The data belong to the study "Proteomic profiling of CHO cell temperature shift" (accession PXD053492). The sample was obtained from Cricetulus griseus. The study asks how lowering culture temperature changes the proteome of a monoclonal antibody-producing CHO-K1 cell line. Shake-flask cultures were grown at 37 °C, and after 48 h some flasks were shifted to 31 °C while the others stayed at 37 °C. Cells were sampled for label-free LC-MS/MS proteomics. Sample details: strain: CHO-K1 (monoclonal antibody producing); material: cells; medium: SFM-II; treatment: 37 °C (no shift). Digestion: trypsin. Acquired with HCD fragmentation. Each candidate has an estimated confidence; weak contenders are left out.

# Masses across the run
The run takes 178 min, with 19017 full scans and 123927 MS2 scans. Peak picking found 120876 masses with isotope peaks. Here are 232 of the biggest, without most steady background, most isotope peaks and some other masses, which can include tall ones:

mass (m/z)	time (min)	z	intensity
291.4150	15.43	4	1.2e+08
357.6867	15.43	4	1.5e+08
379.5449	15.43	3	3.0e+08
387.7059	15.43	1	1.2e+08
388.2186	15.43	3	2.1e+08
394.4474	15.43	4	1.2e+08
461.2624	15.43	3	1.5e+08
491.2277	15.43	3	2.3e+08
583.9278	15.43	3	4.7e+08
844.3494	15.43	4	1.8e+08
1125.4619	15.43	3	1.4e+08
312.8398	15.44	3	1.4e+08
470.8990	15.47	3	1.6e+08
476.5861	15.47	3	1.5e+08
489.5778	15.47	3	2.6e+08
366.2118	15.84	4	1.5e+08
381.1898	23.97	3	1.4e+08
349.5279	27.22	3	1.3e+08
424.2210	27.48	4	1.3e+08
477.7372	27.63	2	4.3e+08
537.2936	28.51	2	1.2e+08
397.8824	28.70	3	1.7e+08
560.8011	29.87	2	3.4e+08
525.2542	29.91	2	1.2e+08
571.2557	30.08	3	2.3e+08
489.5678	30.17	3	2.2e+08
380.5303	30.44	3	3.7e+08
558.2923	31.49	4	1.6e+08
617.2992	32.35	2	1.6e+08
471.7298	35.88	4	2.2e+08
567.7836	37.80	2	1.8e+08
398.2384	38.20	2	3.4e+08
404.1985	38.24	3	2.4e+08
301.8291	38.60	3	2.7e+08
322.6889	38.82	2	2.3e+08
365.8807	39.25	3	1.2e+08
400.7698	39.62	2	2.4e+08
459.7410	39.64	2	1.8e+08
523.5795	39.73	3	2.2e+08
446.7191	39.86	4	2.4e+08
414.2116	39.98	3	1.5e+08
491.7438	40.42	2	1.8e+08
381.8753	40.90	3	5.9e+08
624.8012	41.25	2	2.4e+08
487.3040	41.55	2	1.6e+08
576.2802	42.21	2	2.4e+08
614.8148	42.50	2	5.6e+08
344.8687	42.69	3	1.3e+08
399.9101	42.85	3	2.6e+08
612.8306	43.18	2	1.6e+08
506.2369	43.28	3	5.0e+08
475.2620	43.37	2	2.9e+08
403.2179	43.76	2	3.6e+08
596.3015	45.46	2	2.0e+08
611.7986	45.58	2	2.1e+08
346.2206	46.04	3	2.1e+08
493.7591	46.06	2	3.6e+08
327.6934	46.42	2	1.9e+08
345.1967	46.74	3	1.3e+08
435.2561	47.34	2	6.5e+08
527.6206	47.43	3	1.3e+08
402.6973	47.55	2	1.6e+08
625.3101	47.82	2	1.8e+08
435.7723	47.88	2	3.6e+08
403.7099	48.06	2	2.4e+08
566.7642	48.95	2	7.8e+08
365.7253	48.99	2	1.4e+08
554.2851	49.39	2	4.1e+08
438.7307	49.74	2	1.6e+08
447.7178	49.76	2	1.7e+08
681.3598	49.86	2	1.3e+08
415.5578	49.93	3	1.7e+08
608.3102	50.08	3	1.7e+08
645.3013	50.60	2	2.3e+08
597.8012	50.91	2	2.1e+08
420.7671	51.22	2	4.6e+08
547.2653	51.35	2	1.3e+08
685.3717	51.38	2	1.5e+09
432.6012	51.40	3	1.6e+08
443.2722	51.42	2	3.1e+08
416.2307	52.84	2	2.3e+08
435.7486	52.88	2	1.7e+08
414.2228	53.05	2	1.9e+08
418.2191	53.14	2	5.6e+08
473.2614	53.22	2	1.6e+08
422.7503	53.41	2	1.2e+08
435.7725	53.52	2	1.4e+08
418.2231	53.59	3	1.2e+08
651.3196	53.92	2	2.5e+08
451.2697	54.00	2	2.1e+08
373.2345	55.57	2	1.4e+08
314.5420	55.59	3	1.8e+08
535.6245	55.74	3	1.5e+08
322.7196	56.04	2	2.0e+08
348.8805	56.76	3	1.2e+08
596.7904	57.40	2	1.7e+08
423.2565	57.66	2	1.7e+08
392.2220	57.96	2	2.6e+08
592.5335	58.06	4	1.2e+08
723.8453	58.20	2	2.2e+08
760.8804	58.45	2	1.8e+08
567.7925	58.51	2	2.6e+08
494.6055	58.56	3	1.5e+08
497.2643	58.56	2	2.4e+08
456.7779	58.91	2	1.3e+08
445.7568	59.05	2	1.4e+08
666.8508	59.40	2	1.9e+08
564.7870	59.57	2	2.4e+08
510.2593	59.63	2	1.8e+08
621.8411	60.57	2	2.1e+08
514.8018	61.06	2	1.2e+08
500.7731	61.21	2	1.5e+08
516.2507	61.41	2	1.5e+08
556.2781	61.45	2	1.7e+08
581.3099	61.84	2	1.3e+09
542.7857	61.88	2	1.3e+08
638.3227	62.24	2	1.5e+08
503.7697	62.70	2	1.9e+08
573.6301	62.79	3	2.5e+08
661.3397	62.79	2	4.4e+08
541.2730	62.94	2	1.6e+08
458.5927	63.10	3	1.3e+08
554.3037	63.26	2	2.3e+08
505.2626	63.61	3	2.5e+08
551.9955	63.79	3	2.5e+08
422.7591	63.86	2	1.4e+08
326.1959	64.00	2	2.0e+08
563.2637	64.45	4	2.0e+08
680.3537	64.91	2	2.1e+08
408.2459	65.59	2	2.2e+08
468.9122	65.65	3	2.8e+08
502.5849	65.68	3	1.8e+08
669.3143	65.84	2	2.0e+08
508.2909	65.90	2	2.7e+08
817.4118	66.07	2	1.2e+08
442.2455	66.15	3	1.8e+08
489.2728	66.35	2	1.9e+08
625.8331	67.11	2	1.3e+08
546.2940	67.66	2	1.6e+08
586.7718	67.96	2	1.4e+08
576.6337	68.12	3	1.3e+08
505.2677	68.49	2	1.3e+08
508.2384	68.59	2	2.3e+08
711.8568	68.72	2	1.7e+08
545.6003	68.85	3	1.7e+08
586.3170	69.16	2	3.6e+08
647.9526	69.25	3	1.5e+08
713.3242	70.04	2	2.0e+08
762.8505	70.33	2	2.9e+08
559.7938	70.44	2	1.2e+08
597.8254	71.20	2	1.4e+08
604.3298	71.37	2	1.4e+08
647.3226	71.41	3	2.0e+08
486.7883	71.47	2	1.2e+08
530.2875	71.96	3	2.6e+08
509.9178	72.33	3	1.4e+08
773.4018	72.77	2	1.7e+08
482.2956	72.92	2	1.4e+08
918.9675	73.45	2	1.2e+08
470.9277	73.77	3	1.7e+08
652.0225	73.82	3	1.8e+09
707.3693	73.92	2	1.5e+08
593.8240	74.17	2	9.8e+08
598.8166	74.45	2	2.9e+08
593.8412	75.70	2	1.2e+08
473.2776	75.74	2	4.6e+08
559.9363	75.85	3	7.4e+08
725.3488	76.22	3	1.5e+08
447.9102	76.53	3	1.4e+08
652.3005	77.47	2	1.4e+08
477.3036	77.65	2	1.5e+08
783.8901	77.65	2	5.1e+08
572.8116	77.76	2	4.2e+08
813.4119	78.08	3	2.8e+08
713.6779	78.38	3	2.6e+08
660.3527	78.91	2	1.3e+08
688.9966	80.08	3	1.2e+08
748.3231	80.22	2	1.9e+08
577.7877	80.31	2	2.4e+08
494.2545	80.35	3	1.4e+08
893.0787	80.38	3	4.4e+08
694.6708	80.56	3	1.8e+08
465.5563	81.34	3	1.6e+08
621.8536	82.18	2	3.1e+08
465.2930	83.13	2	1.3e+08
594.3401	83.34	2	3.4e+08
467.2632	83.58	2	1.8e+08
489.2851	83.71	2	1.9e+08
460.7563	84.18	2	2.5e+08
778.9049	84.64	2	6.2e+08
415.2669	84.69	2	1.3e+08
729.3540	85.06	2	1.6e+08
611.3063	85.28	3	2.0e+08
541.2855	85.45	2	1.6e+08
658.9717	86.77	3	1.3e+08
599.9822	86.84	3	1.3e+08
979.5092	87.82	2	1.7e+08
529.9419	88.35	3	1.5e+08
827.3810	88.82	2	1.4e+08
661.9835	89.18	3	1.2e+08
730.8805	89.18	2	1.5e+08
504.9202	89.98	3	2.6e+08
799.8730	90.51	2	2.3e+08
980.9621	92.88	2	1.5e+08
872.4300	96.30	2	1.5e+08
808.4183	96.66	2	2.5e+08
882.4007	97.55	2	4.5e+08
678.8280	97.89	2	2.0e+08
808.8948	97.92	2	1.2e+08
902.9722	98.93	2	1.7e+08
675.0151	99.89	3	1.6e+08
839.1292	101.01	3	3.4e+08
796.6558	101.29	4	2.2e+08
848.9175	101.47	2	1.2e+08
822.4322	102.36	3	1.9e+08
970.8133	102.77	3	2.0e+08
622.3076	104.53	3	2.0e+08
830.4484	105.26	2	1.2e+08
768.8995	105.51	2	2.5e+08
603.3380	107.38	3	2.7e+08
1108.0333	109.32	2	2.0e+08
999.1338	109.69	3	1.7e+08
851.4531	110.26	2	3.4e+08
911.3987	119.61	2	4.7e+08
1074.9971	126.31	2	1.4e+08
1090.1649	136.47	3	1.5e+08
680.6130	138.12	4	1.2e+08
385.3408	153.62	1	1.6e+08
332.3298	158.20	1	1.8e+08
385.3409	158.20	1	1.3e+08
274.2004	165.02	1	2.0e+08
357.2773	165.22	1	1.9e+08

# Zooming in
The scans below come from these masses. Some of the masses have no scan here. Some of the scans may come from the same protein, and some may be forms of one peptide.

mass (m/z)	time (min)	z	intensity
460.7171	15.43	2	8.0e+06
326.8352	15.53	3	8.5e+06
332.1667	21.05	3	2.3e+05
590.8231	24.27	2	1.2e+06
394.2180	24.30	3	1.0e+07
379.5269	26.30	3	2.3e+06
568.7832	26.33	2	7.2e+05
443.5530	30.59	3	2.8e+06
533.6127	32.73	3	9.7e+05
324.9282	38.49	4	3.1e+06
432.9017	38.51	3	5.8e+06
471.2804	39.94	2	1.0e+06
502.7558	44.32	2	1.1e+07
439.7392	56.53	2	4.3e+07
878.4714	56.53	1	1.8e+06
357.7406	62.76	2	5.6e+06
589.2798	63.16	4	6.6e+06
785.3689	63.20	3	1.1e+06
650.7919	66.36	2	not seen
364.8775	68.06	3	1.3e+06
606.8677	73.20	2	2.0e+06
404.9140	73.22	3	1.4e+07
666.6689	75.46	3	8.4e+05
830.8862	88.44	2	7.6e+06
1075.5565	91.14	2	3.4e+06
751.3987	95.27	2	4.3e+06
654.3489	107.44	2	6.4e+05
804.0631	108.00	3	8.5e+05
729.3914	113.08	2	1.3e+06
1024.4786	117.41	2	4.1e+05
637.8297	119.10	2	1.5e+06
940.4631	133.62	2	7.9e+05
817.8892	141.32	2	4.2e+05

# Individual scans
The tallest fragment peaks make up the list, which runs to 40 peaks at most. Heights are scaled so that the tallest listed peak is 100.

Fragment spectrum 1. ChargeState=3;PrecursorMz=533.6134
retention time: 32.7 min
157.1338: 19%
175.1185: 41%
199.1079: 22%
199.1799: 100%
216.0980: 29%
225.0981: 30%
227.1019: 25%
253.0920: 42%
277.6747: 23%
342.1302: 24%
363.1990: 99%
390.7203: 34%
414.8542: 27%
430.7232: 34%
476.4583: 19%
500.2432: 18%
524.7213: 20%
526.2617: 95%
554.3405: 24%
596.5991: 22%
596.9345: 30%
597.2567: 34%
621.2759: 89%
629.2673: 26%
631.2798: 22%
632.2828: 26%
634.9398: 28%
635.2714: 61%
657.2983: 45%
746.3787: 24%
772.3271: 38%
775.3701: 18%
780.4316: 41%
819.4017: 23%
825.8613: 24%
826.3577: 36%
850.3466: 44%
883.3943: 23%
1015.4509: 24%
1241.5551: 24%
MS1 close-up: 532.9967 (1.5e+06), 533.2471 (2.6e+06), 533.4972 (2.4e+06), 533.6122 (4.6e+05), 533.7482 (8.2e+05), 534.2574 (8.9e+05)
Putative peptide: RPESFTTPEGPKPR (low)
From: Histone RNA hairpin-binding protein (Slbp, A0A8C2LRZ2), if the peptide is right
Assigned peaks: y1 175.1185; y5(2+) 277.6747; y7(2+) 390.7203; y5 554.3405; y7 780.4316; b7 819.4017
Further peaks fit a co-eluting peptide: LLDHGQSHPEDKDMYSTR, 4+, precursor 533.00. Ions: y3 363.1990; y4 526.2617; y5 657.2983; y6 772.3271; y8 1015.4509

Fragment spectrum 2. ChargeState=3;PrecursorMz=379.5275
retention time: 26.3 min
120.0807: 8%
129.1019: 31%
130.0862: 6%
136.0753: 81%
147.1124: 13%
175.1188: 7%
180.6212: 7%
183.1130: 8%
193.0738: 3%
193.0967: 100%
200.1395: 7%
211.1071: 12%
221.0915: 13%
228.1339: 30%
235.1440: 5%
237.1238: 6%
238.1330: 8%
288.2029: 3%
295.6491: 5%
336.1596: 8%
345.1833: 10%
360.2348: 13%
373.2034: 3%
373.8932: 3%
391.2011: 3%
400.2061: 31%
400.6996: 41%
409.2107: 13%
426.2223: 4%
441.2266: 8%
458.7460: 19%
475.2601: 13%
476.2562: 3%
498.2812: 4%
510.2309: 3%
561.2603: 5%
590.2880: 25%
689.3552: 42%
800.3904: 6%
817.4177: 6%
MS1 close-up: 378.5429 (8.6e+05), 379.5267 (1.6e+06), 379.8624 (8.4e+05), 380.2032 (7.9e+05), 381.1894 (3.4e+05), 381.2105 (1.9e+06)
Putative peptide: GYVQVDDGRK (very high)
From: Arginine--tRNA ligase, cytoplasmic (RARS1, P37880)
Assigned peaks: y1-18 129.1019; y1-17 130.0862; immonium Y 136.0753; y1 147.1124; y3(2+) 180.6212; a2 193.0967; internal VQ-28 200.1395; b2 221.0915; internal VQ 228.1339; y4(2+) 238.1330; y5(2+) 295.6491; y6(2+) 345.1833; y3 360.2348; y7-18(2+) 400.2061; y7-17(2+) 400.6996; y7(2+) 409.2107; y8(2+) 458.7460; y4 475.2601; y5 590.2880; y6 689.3552; y7-17 800.3904; y7 817.4177

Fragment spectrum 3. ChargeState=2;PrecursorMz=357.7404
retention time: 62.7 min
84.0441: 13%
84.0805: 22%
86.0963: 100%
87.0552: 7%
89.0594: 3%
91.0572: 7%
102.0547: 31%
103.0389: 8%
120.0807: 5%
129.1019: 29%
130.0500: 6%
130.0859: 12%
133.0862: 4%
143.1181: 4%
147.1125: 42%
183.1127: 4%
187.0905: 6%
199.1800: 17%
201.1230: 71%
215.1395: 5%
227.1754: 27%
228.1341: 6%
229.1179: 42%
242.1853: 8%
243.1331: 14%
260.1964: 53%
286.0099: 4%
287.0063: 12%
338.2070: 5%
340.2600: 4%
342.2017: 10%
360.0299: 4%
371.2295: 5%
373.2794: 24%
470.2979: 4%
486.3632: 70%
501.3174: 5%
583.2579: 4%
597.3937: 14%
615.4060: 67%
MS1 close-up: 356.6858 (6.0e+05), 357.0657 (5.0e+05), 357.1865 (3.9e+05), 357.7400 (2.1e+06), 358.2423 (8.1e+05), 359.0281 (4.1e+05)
Putative peptide: no confident match

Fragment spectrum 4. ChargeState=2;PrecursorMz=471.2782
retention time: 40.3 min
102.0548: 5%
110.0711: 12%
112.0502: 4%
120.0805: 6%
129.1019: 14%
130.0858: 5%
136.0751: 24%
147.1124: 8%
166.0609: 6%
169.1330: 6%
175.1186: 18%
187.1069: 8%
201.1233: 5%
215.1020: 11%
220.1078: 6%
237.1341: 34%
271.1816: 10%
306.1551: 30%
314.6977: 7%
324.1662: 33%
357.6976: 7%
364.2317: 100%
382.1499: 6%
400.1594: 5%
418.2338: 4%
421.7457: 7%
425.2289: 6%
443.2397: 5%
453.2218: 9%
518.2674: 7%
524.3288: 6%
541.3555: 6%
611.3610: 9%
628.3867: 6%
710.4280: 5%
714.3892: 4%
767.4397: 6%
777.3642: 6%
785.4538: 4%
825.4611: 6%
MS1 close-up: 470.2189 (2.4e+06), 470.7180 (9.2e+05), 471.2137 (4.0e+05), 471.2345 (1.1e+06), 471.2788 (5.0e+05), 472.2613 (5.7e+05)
Putative peptide: VDVSPLRR (very high)
From: Small ribosomal subunit protein uS7 (Rps5, A0A061HTF9)
Assigned peaks: y1 175.1186; a2 187.1069; b2 215.1020; y4(2+) 271.1816; y5(2+) 314.6977; y6(2+) 364.2317; y7(2+) 421.7457; y4-17 524.3288; y4 541.3555; y5-17 611.3610; y5 628.3867; y6-17 710.4280; b7 767.4397; y7-17 825.4611

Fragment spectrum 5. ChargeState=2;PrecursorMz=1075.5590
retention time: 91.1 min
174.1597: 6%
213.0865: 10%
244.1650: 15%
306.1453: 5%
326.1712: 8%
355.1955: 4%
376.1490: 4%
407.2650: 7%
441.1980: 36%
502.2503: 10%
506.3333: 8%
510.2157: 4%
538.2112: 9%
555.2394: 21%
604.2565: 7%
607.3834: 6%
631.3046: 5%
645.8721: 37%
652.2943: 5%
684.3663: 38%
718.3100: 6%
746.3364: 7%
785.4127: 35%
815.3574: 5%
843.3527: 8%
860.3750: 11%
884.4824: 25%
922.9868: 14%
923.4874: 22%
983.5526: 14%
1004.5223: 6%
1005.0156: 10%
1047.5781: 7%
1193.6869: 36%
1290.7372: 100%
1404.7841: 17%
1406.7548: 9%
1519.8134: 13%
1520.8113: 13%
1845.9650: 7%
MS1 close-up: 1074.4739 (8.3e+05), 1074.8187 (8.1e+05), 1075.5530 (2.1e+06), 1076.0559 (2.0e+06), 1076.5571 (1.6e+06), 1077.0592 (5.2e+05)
Putative peptide: AAYPDLDNPPLVVTPSQQPK (very high)
From: Arginine--tRNA ligase, cytoplasmic (RARS1, P37880)
Assigned peaks: internal PD 213.0865; y2 244.1650; b3 306.1453; internal PDL 326.1712; y3-17 355.1955; internal YPD 376.1490; internal PPLV 407.2650; internal PDLD 441.1980; internal PPLVV 506.3333; internal PDLDN 555.2394; internal PPLVVT 607.3834; b6 631.3046; y12(2+) 645.8721; internal PDLDNP 652.2943; y6 684.3663; b7 746.3364; y7 785.4127; b8-17 843.3527; b8 860.3750; y8 884.4824; y17(2+) 922.9868; y17(2+) M+1 923.4874; y9 983.5526; y18(2+) 1004.5223; y18(2+) M+1 1005.0156; y11 1193.6869; y12 1290.7372; y13 1404.7841; y14 1519.8134; y14 M+1 1520.8113

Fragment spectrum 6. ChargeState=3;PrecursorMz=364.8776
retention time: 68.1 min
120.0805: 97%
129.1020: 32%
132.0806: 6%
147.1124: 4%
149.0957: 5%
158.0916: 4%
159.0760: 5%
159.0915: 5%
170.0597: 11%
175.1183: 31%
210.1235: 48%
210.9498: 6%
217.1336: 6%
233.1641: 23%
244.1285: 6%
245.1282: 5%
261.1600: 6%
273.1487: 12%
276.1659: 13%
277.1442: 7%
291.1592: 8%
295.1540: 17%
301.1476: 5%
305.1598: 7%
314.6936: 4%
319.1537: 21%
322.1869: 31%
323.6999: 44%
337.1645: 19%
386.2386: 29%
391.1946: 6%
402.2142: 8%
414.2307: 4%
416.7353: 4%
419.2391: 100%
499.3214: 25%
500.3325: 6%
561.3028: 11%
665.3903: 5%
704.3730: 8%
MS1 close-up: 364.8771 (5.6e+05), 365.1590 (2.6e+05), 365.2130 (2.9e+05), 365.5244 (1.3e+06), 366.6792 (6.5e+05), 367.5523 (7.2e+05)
Putative peptide: FLKDGLPFR (very high)
From: Beta-galactosidase (Glb1, A0A8C2MFC6)
Assigned peaks: immonium F 120.0805; y1-17 158.0916; y1 175.1183; y3(2+) 210.1235; internal PF-28 217.1336; a2 233.1641; b4-17(2+) 244.1285; internal PF 245.1282; b2 261.1600; internal KDG 301.1476; y2-17 305.1598; y2 322.1869; y3-17 402.2142; internal LKDG 414.2307; y7(2+) 416.7353; y3 419.2391; b5 561.3028; y6 704.3730

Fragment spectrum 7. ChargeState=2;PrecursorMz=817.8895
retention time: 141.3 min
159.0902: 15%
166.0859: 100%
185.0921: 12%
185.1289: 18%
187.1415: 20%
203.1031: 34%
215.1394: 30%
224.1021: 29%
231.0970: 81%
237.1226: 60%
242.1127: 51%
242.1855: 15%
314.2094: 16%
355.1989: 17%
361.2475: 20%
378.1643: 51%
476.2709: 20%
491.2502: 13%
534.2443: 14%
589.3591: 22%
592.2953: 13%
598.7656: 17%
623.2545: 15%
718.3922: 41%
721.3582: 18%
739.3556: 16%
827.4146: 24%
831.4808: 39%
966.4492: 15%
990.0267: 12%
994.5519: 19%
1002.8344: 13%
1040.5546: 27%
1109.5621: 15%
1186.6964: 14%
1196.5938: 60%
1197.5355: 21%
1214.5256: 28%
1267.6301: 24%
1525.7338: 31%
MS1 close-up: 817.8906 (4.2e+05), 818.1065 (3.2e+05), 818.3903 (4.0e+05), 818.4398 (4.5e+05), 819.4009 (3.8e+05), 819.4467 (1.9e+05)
Putative peptide: TEFLTFMNTELAAF (very high)
From: Protein S100 (H671_1g3381, A0A061II04)
Assigned peaks: y1 166.0859; internal LA 185.1289; internal LT-28 187.1415; a2 203.1031; internal LT 215.1394; b2 231.0970; y2 237.1226; b3 378.1643; b4 491.2502; b5 592.2953; b6-18 721.3582; b10 1214.5256

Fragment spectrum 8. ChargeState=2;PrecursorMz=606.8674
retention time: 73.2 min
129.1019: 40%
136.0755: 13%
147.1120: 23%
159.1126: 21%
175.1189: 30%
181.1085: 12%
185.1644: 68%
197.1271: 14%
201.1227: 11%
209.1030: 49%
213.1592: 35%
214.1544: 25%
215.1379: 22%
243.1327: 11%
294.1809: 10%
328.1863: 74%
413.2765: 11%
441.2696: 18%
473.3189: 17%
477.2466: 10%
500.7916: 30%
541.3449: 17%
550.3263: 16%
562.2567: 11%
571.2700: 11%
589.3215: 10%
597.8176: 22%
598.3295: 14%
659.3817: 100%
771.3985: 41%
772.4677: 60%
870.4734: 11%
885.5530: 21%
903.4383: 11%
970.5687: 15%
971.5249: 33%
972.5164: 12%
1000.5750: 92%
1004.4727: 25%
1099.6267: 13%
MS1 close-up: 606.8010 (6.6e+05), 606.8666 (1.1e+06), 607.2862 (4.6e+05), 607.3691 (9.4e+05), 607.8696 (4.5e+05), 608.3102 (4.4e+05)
Putative peptide: LVDLLGEGLKR (very high)
From: Arginine--tRNA ligase, cytoplasmic (RARS1, P37880)
Assigned peaks: y1 175.1189; a2 185.1644; b2 213.1592; b3 328.1863; a4 413.2765; b4 441.2696; y4 473.3189; y9(2+) 500.7916; y10(2+) 550.3263; y6 659.3817; y7 772.4677; y8 885.5530; y9 1000.5750

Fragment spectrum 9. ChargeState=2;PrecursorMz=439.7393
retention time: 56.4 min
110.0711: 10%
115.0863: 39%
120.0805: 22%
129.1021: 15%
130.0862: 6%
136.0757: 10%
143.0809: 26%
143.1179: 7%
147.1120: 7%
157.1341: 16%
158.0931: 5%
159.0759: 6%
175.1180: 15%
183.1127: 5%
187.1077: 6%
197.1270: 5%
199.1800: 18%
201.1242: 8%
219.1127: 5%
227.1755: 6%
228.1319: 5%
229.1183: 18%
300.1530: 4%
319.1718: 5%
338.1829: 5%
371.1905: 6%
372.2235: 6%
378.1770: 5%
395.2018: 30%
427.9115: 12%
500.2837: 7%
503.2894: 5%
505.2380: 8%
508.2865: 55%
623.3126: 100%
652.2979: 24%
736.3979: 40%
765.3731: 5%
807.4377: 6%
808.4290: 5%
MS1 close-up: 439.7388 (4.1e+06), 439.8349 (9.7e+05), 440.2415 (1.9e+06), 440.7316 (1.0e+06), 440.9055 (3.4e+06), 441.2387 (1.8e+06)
Putative peptide: AAIDIGYR (very high)
From: aldose reductase (Akr1b1, G3HH30)
Assigned peaks: a2 115.0863; immonium Y 136.0757; b2 143.0809; y1-17 158.0931; y1 175.1180; internal ID-28 201.1242; internal ID 229.1183; internal AID 300.1530; y2 338.1829; b4 371.1905; y3-17 378.1770; y3 395.2018; y4 508.2865; y5 623.3126; y6 736.3979; y7 807.4377

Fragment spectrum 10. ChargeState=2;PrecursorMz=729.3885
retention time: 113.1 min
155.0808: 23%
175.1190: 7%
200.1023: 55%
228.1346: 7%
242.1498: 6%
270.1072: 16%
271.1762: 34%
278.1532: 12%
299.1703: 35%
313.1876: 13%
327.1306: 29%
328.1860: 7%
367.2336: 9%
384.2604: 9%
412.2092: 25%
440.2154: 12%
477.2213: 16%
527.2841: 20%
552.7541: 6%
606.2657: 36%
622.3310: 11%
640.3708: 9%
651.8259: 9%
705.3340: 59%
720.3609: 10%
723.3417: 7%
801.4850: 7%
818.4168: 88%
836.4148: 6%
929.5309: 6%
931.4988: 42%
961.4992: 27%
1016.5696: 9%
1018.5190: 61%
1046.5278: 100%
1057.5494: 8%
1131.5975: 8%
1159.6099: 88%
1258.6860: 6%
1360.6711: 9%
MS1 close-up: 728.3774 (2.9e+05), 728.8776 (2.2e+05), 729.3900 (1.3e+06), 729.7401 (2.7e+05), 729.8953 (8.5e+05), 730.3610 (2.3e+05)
Putative peptide: AGAVLDILVENMGR (very high)
From: Beta-galactosidase (Glb1, A0A8C2MFC6)
Assigned peaks: y1 175.1190; b3 200.1023; internal GAV 228.1346; a4 271.1762; b4 299.1703; internal VLD 328.1860; y4 477.2213; b6 527.2841; y5 606.2657; b7 640.3708; y6 705.3340; y7 818.4168; y8 931.4988; y9 1046.5278; y10 1159.6099; y11 1258.6860

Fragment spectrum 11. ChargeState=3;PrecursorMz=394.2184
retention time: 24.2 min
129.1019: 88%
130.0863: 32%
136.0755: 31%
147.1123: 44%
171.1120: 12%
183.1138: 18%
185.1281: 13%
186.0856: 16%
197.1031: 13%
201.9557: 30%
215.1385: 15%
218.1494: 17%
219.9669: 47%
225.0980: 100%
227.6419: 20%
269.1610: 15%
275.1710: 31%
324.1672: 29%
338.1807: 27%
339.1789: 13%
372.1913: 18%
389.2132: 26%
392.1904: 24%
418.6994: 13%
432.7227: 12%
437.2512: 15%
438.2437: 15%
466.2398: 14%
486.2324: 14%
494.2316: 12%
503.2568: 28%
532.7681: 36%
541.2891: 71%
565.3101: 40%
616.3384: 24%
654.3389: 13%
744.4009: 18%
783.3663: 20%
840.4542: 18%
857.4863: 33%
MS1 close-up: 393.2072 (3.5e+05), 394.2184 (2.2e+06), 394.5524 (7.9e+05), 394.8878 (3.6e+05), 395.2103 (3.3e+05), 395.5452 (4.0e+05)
Putative peptide: VSHLQLNNGAK (very high)
From: aldose reductase (Akr1b1, G3HH30)
Assigned peaks: y1-18 129.1019; y1-17 130.0863; y1 147.1123; internal SH-28 197.1031; y2 218.1494; internal SH 225.0980; y3 275.1710; b3 324.1672; internal SHL 338.1807; y4-17 372.1913; y4 389.2132; b4 437.2512; internal SHLQ 466.2398; y5-17 486.2324; y5 503.2568; y10(2+) 541.2891; b5 565.3101; y6 616.3384; y7 744.4009; y8-17 840.4542; y8 857.4863

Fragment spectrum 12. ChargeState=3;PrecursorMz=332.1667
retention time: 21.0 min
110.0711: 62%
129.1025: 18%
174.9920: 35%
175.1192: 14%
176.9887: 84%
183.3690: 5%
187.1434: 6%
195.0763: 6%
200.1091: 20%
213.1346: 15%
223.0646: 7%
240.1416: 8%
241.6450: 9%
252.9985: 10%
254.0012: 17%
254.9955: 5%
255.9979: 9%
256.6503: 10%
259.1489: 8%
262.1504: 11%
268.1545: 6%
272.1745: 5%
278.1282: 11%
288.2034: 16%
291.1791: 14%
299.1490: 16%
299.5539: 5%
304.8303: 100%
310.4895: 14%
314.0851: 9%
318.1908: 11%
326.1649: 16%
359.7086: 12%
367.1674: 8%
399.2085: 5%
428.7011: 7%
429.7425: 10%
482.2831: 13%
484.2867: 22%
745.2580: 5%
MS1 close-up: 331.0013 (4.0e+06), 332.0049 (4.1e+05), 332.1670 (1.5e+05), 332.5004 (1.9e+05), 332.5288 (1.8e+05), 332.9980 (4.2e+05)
Putative peptide: EM[+15.9949]HVGHLR (very high)
From: Arginine--tRNA ligase, cytoplasmic (RARS1, P37880)
Assigned peaks: immonium H 110.0711; y1 175.1192; y3(2+) 213.1346; y6(3+) 240.1416; y4(2+) 241.6450; y2 288.2034; y5(2+) 291.1791; p-18(3+) 326.1649; y6(2+) 359.7086; y4 482.2831

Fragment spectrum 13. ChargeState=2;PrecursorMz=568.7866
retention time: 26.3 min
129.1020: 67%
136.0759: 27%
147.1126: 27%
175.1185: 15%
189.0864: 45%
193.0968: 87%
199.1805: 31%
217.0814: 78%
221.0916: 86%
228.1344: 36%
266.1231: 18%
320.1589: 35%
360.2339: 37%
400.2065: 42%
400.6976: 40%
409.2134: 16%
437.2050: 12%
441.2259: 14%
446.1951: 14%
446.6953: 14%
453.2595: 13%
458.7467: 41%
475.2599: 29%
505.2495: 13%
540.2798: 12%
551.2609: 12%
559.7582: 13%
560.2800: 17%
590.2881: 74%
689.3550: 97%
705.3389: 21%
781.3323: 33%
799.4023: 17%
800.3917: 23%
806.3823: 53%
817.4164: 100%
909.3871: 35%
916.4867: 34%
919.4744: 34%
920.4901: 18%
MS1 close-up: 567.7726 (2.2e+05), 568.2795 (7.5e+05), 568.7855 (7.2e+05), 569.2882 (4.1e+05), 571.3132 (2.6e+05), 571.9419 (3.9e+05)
Same neutral mass as scan 2, at another charge and at about the same time. Recurring here: that scan's y1, y3, y4, y5, y6, y7, y7(2+) and y8(2+).
Putative peptide: GYVQVDDGRK (very high)
From: Arginine--tRNA ligase, cytoplasmic (RARS1, P37880)
Assigned peaks: y1-18 129.1020; immonium Y 136.0759; y1 147.1126; a2 193.0968; b2 221.0916; internal VQ 228.1344; b3 320.1589; y3 360.2339; y7-18(2+) 400.2065; y7-17(2+) 400.6976; y7(2+) 409.2134; y8(2+) 458.7467; y4 475.2599; y9(2+) 540.2798; p-17(2+) 560.2800; y5 590.2881; y6 689.3550; y7-18 799.4023; y7-17 800.3917; y7 817.4164; y8 916.4867

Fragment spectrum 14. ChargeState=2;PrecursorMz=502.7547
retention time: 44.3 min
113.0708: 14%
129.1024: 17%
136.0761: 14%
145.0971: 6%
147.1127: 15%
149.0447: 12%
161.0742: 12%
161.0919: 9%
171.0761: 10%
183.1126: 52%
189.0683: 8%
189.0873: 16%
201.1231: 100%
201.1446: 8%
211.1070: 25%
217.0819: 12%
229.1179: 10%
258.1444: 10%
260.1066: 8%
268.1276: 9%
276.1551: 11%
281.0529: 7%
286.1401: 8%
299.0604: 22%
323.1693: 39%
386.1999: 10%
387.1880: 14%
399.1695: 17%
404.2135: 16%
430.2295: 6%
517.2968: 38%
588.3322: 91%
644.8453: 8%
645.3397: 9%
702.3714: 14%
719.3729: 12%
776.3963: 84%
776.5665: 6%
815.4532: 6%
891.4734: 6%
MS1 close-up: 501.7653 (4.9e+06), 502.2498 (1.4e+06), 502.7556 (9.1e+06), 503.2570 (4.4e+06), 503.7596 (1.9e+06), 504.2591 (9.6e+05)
Putative peptide: EVGMALQEK (very high)
From: aldose reductase (Akr1b1, G3HH30)
Assigned peaks: y1-18 129.1024; y1 147.1127; internal GM-28 161.0742; internal GM 189.0683; a2 201.1231; b2-18 211.1070; b2 229.1179; a3 258.1444; internal GMA 260.1066; b3-18 268.1276; y2 276.1551; b3 286.1401; y3-18 386.1999; y3-17 387.1880; b4-18 399.1695; y3 404.2135; y4 517.2968; y5 588.3322; y6 719.3729; y7 776.3963

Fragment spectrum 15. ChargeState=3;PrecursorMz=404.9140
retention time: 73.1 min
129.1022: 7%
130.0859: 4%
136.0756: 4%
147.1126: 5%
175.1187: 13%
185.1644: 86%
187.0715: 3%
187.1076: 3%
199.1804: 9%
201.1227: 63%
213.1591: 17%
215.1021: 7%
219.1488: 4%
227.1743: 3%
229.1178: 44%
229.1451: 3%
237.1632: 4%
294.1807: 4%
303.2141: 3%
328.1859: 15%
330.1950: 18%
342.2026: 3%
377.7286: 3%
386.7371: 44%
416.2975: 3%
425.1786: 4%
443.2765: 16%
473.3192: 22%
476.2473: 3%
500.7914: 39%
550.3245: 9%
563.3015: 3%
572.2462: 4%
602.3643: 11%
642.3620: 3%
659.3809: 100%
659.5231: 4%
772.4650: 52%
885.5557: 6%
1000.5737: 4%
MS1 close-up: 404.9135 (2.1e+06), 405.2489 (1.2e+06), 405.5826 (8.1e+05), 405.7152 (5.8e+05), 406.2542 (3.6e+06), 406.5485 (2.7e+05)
The same neutral mass as scan 8, at another charge and at about the same time. Recurring here: that scan's y1, y4, y6, y7, y8, y9, y9(2+) and y10(2+).
Putative peptide: LVDLLGEGLKR (very high)
From: Arginine--tRNA ligase, cytoplasmic (RARS1, P37880)
Assigned peaks: y1 175.1187; a2 185.1644; internal GE 187.0715; internal VD-28 187.1076; internal LL-28 199.1804; internal DL-28 201.1227; b2 213.1591; internal VD 215.1021; internal LL 227.1743; internal DL 229.1178; y4(2+) 237.1632; y2 303.2141; b3 328.1859; y6(2+) 330.1950; internal DLL 342.2026; y7-18(2+) 377.7286; y7(2+) 386.7371; y3 416.2975; y8(2+) 443.2765; y4 473.3192; y9(2+) 500.7914; y10(2+) 550.3245; y5 602.3643; y6-17 642.3620; y6 659.3809; y7 772.4650; y8 885.5557; y9 1000.5737

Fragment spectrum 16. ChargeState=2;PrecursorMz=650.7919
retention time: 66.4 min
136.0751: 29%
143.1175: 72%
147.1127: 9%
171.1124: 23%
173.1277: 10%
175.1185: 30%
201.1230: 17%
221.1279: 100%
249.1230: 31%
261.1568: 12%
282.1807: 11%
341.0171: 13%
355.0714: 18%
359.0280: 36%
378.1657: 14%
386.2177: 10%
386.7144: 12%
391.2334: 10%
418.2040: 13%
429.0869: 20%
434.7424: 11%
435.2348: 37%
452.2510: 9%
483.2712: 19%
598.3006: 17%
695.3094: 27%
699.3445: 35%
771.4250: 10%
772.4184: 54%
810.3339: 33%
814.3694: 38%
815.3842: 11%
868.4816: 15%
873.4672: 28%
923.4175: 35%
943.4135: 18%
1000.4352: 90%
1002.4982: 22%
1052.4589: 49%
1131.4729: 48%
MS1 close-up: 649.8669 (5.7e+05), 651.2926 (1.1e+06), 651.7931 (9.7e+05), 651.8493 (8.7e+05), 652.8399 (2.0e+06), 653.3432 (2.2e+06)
Putative peptide: TFELDYNQDR (very high)
From: Beta-galactosidase (Glb1, A0A8C2MFC6)
Assigned peaks: immonium Y 136.0751; y1 175.1185; a2 221.1279; b2 249.1230; b3 378.1657; y3 418.2040; y5 695.3094; y6 810.3339; y7 923.4175; y8 1052.4589

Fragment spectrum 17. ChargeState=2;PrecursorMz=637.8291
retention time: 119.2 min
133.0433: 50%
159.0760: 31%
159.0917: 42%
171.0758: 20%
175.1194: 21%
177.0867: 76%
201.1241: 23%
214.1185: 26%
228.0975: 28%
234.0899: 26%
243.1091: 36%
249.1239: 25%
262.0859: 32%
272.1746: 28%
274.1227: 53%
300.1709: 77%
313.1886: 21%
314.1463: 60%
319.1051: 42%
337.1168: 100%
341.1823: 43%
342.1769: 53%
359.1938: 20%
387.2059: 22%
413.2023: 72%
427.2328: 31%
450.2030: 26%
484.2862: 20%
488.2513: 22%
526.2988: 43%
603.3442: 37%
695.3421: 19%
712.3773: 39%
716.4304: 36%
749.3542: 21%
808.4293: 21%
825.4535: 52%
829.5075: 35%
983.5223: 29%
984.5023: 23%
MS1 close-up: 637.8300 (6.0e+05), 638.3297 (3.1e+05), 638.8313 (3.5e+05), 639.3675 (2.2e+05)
Putative peptide: VNQAIWLLC[+57.0215]TG (very high)
From: Small ribosomal subunit protein uS7 (Rps5, A0A061HTF9)
Assigned peaks: immonium C(cam) 133.0433; y2-18 159.0760; immonium W 159.0917; y2 177.0867; b2 214.1185; internal QAI 313.1886; internal NQA 314.1463; y3-18 319.1051; y3 337.1168; b3 342.1769; internal LLC[+57.0215] 387.2059; internal NQAI 427.2328; y4 450.2030; internal LLC[+57.0215]T 488.2513; b5 526.2988; b6 712.3773; b7-17 808.4293; b7 825.4535

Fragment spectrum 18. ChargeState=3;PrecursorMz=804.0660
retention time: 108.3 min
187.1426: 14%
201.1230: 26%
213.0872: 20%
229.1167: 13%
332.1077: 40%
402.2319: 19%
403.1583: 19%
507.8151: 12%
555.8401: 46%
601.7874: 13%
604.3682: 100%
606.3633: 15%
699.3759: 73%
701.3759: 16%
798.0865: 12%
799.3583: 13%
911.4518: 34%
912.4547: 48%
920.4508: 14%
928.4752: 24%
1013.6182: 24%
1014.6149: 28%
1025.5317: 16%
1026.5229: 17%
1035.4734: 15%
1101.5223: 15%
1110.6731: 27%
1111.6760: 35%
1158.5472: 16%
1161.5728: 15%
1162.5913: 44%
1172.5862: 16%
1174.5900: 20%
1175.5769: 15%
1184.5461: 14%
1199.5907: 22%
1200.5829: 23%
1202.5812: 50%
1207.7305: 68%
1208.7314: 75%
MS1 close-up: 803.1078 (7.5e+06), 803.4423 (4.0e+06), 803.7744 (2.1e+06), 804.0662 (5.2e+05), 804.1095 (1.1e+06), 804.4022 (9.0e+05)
Putative peptide: YHLGNDVLLFTTDGANENFLR with an M+1 precursor (high)
From: Beta-galactosidase (Glb1, A0A8C2MFC6)
Assigned peaks: b7 799.3583; b8 912.4547; y8 920.4508; b9 1025.5317; y9 1035.4734; b10 1172.5862

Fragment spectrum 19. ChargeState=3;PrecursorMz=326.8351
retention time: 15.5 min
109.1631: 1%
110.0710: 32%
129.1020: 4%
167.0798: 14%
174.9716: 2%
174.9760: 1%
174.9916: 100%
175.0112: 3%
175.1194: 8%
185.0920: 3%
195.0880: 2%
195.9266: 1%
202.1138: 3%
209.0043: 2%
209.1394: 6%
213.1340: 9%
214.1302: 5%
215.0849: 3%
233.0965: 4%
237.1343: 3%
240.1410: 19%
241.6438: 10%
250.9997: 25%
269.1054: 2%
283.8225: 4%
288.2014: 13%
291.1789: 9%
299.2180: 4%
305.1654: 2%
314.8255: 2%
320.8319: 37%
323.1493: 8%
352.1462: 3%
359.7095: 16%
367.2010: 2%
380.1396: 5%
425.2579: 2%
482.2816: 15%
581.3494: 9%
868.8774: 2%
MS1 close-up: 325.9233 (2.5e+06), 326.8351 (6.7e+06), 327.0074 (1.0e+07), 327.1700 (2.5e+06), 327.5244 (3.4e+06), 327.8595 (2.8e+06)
Compared with scan 12, the neutral mass is about 15.99 Da lighter. The peaks in common include that scan's y1, y2, y3(2+), y4, y4(2+), y5(2+), y6(2+) and y6(3+).
Putative peptide: EMHVGHLR (very high)
From: Arginine--tRNA ligase, cytoplasmic (RARS1, P37880)
Assigned peaks: immonium H 110.0710; y1 175.1194; internal GH 195.0880; internal HV-28 209.1394; y3(2+) 213.1340; a2 233.0965; internal HV 237.1343; y6(3+) 240.1410; y4(2+) 241.6438; internal MH 269.1054; y7(3+) 283.8225; y2 288.2014; y5(2+) 291.1789; p-18(3+) 320.8319; y6(2+) 359.7095; b3-18 380.1396; y3 425.2579; y4 482.2816; y5 581.3494

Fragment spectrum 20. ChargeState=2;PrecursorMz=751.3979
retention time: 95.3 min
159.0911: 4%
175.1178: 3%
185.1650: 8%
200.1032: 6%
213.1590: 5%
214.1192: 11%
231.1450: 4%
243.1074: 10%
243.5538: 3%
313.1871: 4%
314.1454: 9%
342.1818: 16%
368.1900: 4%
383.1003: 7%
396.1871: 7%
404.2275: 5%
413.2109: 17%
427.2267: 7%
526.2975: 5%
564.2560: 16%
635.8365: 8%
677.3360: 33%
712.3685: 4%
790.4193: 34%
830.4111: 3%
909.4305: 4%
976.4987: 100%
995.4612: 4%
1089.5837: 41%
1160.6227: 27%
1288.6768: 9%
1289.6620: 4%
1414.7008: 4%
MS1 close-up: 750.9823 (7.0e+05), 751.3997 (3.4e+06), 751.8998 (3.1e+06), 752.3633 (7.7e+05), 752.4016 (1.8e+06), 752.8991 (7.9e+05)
Relative to scan 17, this peptide measures about 227.14 Da heavier. Recurring here: scan 17's b2, b3, b5 and b6. Shifted by that mass: that scan's y2 to 404.2275 (y4 here), y3 to 564.2560 (y5 here), y4 to 677.3360 (y6 here).
Putative peptide: VNQAIWLLC[+57.0215]TGAR (very high)
From: Small ribosomal subunit protein uS7 (Rps5, A0A061HTF9)
Assigned peaks: immonium W 159.0911; y1 175.1178; internal QA 200.1032; b2 214.1192; internal NQ 243.1074; internal QAI 313.1871; internal NQA 314.1454; b3 342.1818; b4-17 396.1871; y4 404.2275; b4 413.2109; internal NQAI 427.2267; b5 526.2975; y5 564.2560; y11-18(2+) 635.8365; y6 677.3360; b6 712.3685; y7 790.4193; y8 976.4987; y9 1089.5837; y10 1160.6227; y11 1288.6768

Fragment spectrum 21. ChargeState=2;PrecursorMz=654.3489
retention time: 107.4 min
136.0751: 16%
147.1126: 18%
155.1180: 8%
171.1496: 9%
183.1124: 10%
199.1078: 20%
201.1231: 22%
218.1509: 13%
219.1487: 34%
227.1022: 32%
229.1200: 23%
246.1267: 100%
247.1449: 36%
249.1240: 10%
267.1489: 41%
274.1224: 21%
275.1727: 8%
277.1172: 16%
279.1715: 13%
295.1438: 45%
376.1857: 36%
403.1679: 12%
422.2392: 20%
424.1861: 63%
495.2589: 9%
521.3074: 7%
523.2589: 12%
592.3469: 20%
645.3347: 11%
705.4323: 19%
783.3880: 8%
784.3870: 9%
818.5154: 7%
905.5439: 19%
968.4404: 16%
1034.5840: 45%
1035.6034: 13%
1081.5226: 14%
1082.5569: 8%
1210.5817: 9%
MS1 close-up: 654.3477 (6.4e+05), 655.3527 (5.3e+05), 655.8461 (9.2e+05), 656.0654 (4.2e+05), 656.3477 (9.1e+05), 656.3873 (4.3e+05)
Putative peptide: C[+57.0215]IESLIAVFQK (high)
From: Protein S100 (H671_1g3381, A0A061II04)
Assigned peaks: y1 147.1126; a2 246.1267; b2 274.1224; y2 275.1727; b3 403.1679; y3 422.2392; y4 521.3074; y5 592.3469; y6 705.4323; y7 818.5154; y8 905.5439; y9 1034.5840

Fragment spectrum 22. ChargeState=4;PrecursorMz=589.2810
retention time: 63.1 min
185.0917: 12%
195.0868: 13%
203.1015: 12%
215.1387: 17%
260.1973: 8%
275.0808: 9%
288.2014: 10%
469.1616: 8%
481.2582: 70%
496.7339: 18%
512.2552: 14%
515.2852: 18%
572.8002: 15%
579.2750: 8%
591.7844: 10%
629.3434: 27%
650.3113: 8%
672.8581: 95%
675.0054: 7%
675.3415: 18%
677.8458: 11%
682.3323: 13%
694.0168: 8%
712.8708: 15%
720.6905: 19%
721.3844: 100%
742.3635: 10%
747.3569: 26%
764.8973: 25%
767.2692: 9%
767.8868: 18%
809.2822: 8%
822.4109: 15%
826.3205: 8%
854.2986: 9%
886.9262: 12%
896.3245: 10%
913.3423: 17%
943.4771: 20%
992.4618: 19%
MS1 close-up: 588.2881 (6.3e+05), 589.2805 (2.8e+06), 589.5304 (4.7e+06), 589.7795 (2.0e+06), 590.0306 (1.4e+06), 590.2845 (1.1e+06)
Putative peptide: NC[+57.0215]GHLEDSPSLDQLREENLK (very high)
From: Arginine--tRNA ligase, cytoplasmic (RARS1, P37880)
Assigned peaks: internal SP 185.0917; internal GH 195.0868; y2 260.1973; b2 275.0808; b4 469.1616; y12(3+) 481.2582; y8(2+) 515.2852; y9(2+) 572.8002; y10(2+) 629.3434; y11(2+) 672.8581; y17(3+) 675.0054; y18(3+) 694.0168; y12-17(2+) 712.8708; y12(2+) 721.3844; y19(3+) 747.3569; y13(2+) 764.8973; b7-17 809.2822; y14(2+) 822.4109; b7 826.3205; y15(2+) 886.9262; b8-17 896.3245; b8 913.3423; y16(2+) 943.4771

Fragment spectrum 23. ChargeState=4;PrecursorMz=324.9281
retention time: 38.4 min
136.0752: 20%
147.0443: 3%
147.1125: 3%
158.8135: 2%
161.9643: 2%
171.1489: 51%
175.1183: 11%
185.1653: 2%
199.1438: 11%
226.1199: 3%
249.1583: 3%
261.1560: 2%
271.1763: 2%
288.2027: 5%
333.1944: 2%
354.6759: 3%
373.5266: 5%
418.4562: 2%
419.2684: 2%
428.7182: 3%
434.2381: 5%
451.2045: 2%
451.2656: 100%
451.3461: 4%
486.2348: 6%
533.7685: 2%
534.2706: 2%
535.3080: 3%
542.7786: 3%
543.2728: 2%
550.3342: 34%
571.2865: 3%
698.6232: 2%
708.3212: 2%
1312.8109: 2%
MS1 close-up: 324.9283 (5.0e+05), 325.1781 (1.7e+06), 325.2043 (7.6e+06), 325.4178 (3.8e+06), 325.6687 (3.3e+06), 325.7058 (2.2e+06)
Putative peptide: IVLDHEKEWK (high)
From: Arginine--tRNA ligase, cytoplasmic (RARS1, P37880)
Assigned peaks: y1 147.1125; a2 185.1653; y2 333.1944; y6(2+) 428.7182; y7(2+) 486.2348; y8-18(2+) 533.7685; y8-17(2+) 534.2706; y8(2+) 542.7786

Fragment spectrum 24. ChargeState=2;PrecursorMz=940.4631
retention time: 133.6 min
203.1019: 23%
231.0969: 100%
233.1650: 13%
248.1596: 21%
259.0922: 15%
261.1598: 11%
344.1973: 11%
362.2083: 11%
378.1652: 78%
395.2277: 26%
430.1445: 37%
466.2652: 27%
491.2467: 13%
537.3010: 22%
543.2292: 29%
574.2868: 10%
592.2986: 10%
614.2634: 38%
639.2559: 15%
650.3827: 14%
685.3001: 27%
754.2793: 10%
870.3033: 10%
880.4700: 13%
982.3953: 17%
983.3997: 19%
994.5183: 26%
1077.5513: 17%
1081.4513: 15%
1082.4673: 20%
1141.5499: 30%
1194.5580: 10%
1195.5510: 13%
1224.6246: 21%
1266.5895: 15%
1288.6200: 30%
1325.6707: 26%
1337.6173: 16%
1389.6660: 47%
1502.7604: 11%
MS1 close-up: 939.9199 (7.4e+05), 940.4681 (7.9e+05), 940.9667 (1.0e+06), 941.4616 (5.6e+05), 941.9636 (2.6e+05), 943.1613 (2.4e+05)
Relative to scan 7, this peptide measures about 245.15 Da heavier. Shared peaks include scan 7's b2, b3, b4 and b5.
Putative peptide: TEFLTFM[+15.9949]NTELAAFTK (very high)
From: Protein S100 (H671_1g3381, A0A061II04)
Assigned peaks: a2 203.1019; b2 231.0969; internal FL-28 233.1650; y2 248.1596; internal FL 261.1598; internal FLT-18 344.1973; internal FLT 362.2083; b3 378.1652; y3 395.2277; y4 466.2652; b4 491.2467; y5 537.3010; b5-18 574.2868; b5 592.2986; y6 650.3827; y8 880.4700; y9 994.5183; y10-64 1077.5513; y10 1141.5499; y11-64 1224.6246; y11 1288.6200; y12-64 1325.6707; y12 1389.6660; y13 1502.7604

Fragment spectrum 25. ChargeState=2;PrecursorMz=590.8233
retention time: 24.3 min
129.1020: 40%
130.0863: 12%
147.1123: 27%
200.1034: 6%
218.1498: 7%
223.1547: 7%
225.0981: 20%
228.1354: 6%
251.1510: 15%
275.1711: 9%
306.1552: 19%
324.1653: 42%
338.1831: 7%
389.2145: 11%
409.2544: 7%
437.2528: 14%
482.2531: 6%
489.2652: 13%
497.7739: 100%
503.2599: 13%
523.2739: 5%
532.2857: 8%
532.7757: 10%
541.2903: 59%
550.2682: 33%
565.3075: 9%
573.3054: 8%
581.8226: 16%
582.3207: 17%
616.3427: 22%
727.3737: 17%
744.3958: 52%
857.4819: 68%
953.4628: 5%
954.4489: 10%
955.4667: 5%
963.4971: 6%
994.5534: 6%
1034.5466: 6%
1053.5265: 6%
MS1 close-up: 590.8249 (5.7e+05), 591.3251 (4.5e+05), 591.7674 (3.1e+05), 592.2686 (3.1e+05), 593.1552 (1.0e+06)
Same neutral mass as scan 11, at another charge and at about the same time. Shared peaks include that scan's y2, y3, y4, y5, y6, y7, y8 and y10(2+).
Putative peptide: VSHLQLNNGAK (very high)
From: aldose reductase (Akr1b1, G3HH30)
Assigned peaks: y1-18 129.1020; y1-17 130.0863; y1 147.1123; y2 218.1498; internal HL-28 223.1547; internal SH 225.0981; internal LN 228.1354; internal HL 251.1510; y3 275.1711; b3-18 306.1552; b3 324.1653; internal SHL 338.1831; y4 389.2145; a4 409.2544; b4 437.2528; b9(2+) 482.2531; y9-17(2+) 489.2652; y9(2+) 497.7739; y5 503.2599; y10-18(2+) 532.2857; y10-17(2+) 532.7757; y10(2+) 541.2903; b5 565.3075; p-18(2+) 581.8226; p-18(2+) M+1 582.3207; y6 616.3427; y7-17 727.3737; y7 744.3958; y8 857.4819; b9 963.4971; y9 994.5534; b10 1034.5466

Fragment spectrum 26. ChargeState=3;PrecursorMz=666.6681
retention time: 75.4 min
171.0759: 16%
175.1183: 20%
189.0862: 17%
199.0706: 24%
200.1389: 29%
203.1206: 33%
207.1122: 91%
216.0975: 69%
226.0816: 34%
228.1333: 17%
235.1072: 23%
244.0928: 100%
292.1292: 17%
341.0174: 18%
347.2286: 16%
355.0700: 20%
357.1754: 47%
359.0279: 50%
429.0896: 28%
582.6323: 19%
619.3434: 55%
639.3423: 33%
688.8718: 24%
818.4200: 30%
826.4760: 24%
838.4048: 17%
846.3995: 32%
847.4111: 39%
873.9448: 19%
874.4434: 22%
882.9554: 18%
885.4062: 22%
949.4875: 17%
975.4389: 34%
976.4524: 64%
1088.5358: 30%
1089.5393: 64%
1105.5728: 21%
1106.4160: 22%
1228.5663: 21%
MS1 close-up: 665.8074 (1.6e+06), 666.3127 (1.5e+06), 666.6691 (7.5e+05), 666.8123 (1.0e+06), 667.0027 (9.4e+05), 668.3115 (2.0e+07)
Putative peptide: AYQC[+57.0215]VVSLQSKDPDFIK (high)
From: Arginine--tRNA ligase, cytoplasmic (RARS1, P37880)
Assigned peaks: a2 207.1122; b2 235.1072; y5 619.3434; y11(2+) 639.3423; y12(2+) 688.8718; y14(2+) 818.4200; y15-17(2+) 873.9448; y15-17(2+) M+1 874.4434; y8 949.4875

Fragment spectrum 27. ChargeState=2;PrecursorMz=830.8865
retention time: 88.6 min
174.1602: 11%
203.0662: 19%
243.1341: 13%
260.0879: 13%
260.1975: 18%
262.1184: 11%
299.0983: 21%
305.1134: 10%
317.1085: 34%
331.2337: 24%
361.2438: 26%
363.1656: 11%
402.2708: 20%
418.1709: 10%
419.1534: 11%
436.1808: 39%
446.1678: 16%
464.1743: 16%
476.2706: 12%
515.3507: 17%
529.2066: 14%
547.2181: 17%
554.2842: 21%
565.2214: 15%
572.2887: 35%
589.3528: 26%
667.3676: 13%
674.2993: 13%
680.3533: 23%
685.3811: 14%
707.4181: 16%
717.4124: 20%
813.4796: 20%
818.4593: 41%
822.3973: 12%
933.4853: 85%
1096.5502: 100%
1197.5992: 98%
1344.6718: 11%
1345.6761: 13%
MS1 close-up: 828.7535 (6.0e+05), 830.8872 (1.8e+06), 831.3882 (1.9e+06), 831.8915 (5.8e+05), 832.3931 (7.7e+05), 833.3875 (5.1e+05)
Putative peptide: SDGGFTYDTSDLAAIK (very high)
From: Arginine--tRNA ligase, cytoplasmic (RARS1, P37880)
Assigned peaks: b2 203.0662; b3 260.0879; y2 260.1975; internal GGF 262.1184; b4-18 299.0983; b4 317.1085; y3 331.2337; internal GGFT 363.1656; y4 402.2708; a5 436.1808; b5-18 446.1678; b5 464.1743; y5 515.3507; b6-18 547.2181; b6 565.2214; y7 717.4124; y8 818.4593; y9 933.4853; y10 1096.5502; y11 1197.5992; y12 1344.6718; y12 M+1 1345.6761

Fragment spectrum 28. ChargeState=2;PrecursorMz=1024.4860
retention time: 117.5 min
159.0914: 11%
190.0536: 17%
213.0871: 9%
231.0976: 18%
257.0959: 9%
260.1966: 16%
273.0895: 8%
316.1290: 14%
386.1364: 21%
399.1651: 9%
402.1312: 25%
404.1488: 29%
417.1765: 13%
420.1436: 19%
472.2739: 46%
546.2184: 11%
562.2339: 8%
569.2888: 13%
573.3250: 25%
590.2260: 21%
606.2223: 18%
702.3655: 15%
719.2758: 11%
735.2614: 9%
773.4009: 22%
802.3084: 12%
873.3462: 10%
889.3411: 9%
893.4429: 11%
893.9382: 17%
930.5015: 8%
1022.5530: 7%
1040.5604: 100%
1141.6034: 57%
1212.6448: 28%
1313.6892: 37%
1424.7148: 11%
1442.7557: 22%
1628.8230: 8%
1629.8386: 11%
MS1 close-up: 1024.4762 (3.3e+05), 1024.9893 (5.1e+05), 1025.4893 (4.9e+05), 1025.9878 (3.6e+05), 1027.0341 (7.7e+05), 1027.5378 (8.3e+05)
Putative peptide: [+42.0106]-M[+15.9949]TEWETATPAVAETPDIK (high)
From: Small ribosomal subunit protein uS7 (Rps5, A0A061HTF9)
Assigned peaks: immonium W 159.0914; b1 190.0536; internal PD 213.0871; internal TE 231.0976; y2 260.1966; b2-18 273.0895; internal EW 316.1290; internal TEW-18 399.1651; b3-18 402.1312; internal TEW 417.1765; b3 420.1436; y4 472.2739; internal TEWE 546.2184; internal PAVAET 569.2888; y5 573.3250; b4 606.2223; y6 702.3655; b5 735.2614; y7 773.4009; b7-18 889.3411; y10-18 1022.5530; y10 1040.5604; y11 1141.6034; y12 1212.6448; y13 1313.6892; y14-18 1424.7148; y14 1442.7557; y15 1628.8230; y15 M+1 1629.8386

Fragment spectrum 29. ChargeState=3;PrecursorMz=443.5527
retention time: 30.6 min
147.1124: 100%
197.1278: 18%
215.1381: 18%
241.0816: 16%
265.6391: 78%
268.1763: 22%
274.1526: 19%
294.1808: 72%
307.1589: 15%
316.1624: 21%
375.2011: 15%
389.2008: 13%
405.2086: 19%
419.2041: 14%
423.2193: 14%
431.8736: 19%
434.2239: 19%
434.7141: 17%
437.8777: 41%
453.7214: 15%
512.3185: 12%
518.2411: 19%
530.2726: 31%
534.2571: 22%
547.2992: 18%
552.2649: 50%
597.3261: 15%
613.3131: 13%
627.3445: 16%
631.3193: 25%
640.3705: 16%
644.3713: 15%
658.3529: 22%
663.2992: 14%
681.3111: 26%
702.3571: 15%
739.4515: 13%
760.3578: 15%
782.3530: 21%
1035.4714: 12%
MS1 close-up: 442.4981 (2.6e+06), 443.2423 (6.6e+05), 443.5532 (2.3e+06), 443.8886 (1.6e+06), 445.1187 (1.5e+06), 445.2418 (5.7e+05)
Putative peptide: KRFDTEEEFK (very high)
From: Arginine--tRNA ligase, cytoplasmic (RARS1, P37880)
Assigned peaks: y1 147.1124; b4-17(2+) 265.6391; b2-17 268.1763; b4(2+) 274.1526; y2 294.1808; b5-17(2+) 316.1624; b6(2+) 389.2008; y3-18 405.2086; internal RFD 419.2041; y3 423.2193; p-17(3+) 437.8777; b7(2+) 453.7214; b8(2+) 518.2411; b4-17 530.2726; y4-18 534.2571; b4 547.2992; y4 552.2649; b5-17 631.3193; y5-18 663.2992; y5 681.3111; b6-17 760.3578; y6 782.3530; b8 1035.4714

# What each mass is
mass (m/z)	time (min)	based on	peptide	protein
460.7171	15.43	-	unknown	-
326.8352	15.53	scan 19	EMHVGHLR	RARS1
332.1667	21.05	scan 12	EM[+15.9949]HVGHLR	RARS1
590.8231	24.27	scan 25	VSHLQLNNGAK	Akr1b1
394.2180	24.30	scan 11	VSHLQLNNGAK	Akr1b1
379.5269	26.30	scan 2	GYVQVDDGRK	RARS1
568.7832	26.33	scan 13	GYVQVDDGRK	RARS1
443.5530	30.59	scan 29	KRFDTEEEFK	RARS1
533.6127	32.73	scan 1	RPESFTTPEGPKPR (uncertain)	Slbp, if the peptide is right
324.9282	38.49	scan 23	IVLDHEKEWK	RARS1
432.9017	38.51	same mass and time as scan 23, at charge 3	IVLDHEKEWK	RARS1
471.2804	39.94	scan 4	VDVSPLRR	Rps5
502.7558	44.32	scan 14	EVGMALQEK	Akr1b1
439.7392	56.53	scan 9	AAIDIGYR	Akr1b1
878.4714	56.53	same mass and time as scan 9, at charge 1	AAIDIGYR	Akr1b1
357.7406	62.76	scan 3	unknown	-
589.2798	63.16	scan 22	NC[+57.0215]GHLEDSPSLDQLREENLK	RARS1
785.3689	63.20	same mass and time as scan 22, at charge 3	NC[+57.0215]GHLEDSPSLDQLREENLK	RARS1
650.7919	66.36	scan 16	TFELDYNQDR	Glb1
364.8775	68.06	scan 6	FLKDGLPFR	Glb1
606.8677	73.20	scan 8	LVDLLGEGLKR	RARS1
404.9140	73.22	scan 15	LVDLLGEGLKR	RARS1
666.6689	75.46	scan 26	AYQC[+57.0215]VVSLQSKDPDFIK	RARS1
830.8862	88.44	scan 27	SDGGFTYDTSDLAAIK	RARS1
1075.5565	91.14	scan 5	AAYPDLDNPPLVVTPSQQPK	RARS1
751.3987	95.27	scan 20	VNQAIWLLC[+57.0215]TGAR	Rps5
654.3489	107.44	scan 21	C[+57.0215]IESLIAVFQK	Protein S100 (A0A061II04)
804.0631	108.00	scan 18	YHLGNDVLLFTTDGANENFLR with an M+1 precursor	Glb1
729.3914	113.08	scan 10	AGAVLDILVENMGR	Glb1
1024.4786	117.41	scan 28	[+42.0106]-M[+15.9949]TEWETATPAVAETPDIK	Rps5
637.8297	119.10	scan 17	VNQAIWLLC[+57.0215]TG	Rps5
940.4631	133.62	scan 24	TEFLTFM[+15.9949]NTELAAFTK	Protein S100 (A0A061II04)
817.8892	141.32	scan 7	TEFLTFMNTELAAF	Protein S100 (A0A061II04)

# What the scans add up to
- Scans 2, 5, 8, 12, 13, 15, 19, 22, 23, 26, 27 and 29: 9 peptides of Arginine--tRNA ligase, cytoplasmic (RARS1, P37880). These scans cover residues 31-50, 91-110, 207-214, 279-288, 291-307, 354-363, 379-394, 463-473 and 565-574 of its 661 residues.
- Scans 4, 17, 20 and 28: 4 peptides of Small ribosomal subunit protein uS7 (Rps5, A0A061HTF9). These scans cover residues 1-18 and 139-159 of its 204 residues.
- Scans 6, 10, 16 and 18: 4 peptides of Beta-galactosidase (Glb1, A0A8C2MFC6). These scans cover residues 31-49, 209-229 and 470-483 of its 668 residues.
- Scans 7, 21 and 24: 3 peptides of Protein S100 (H671_1g3381, A0A061II04). These scans cover residues 10-20 and 34-49 of its 106 residues.
- Scans 9, 11, 14 and 25: 3 peptides of aldose reductase (Akr1b1, G3HH30). These scans cover residues 2-12, 34-41 and 54-62 of its 316 residues.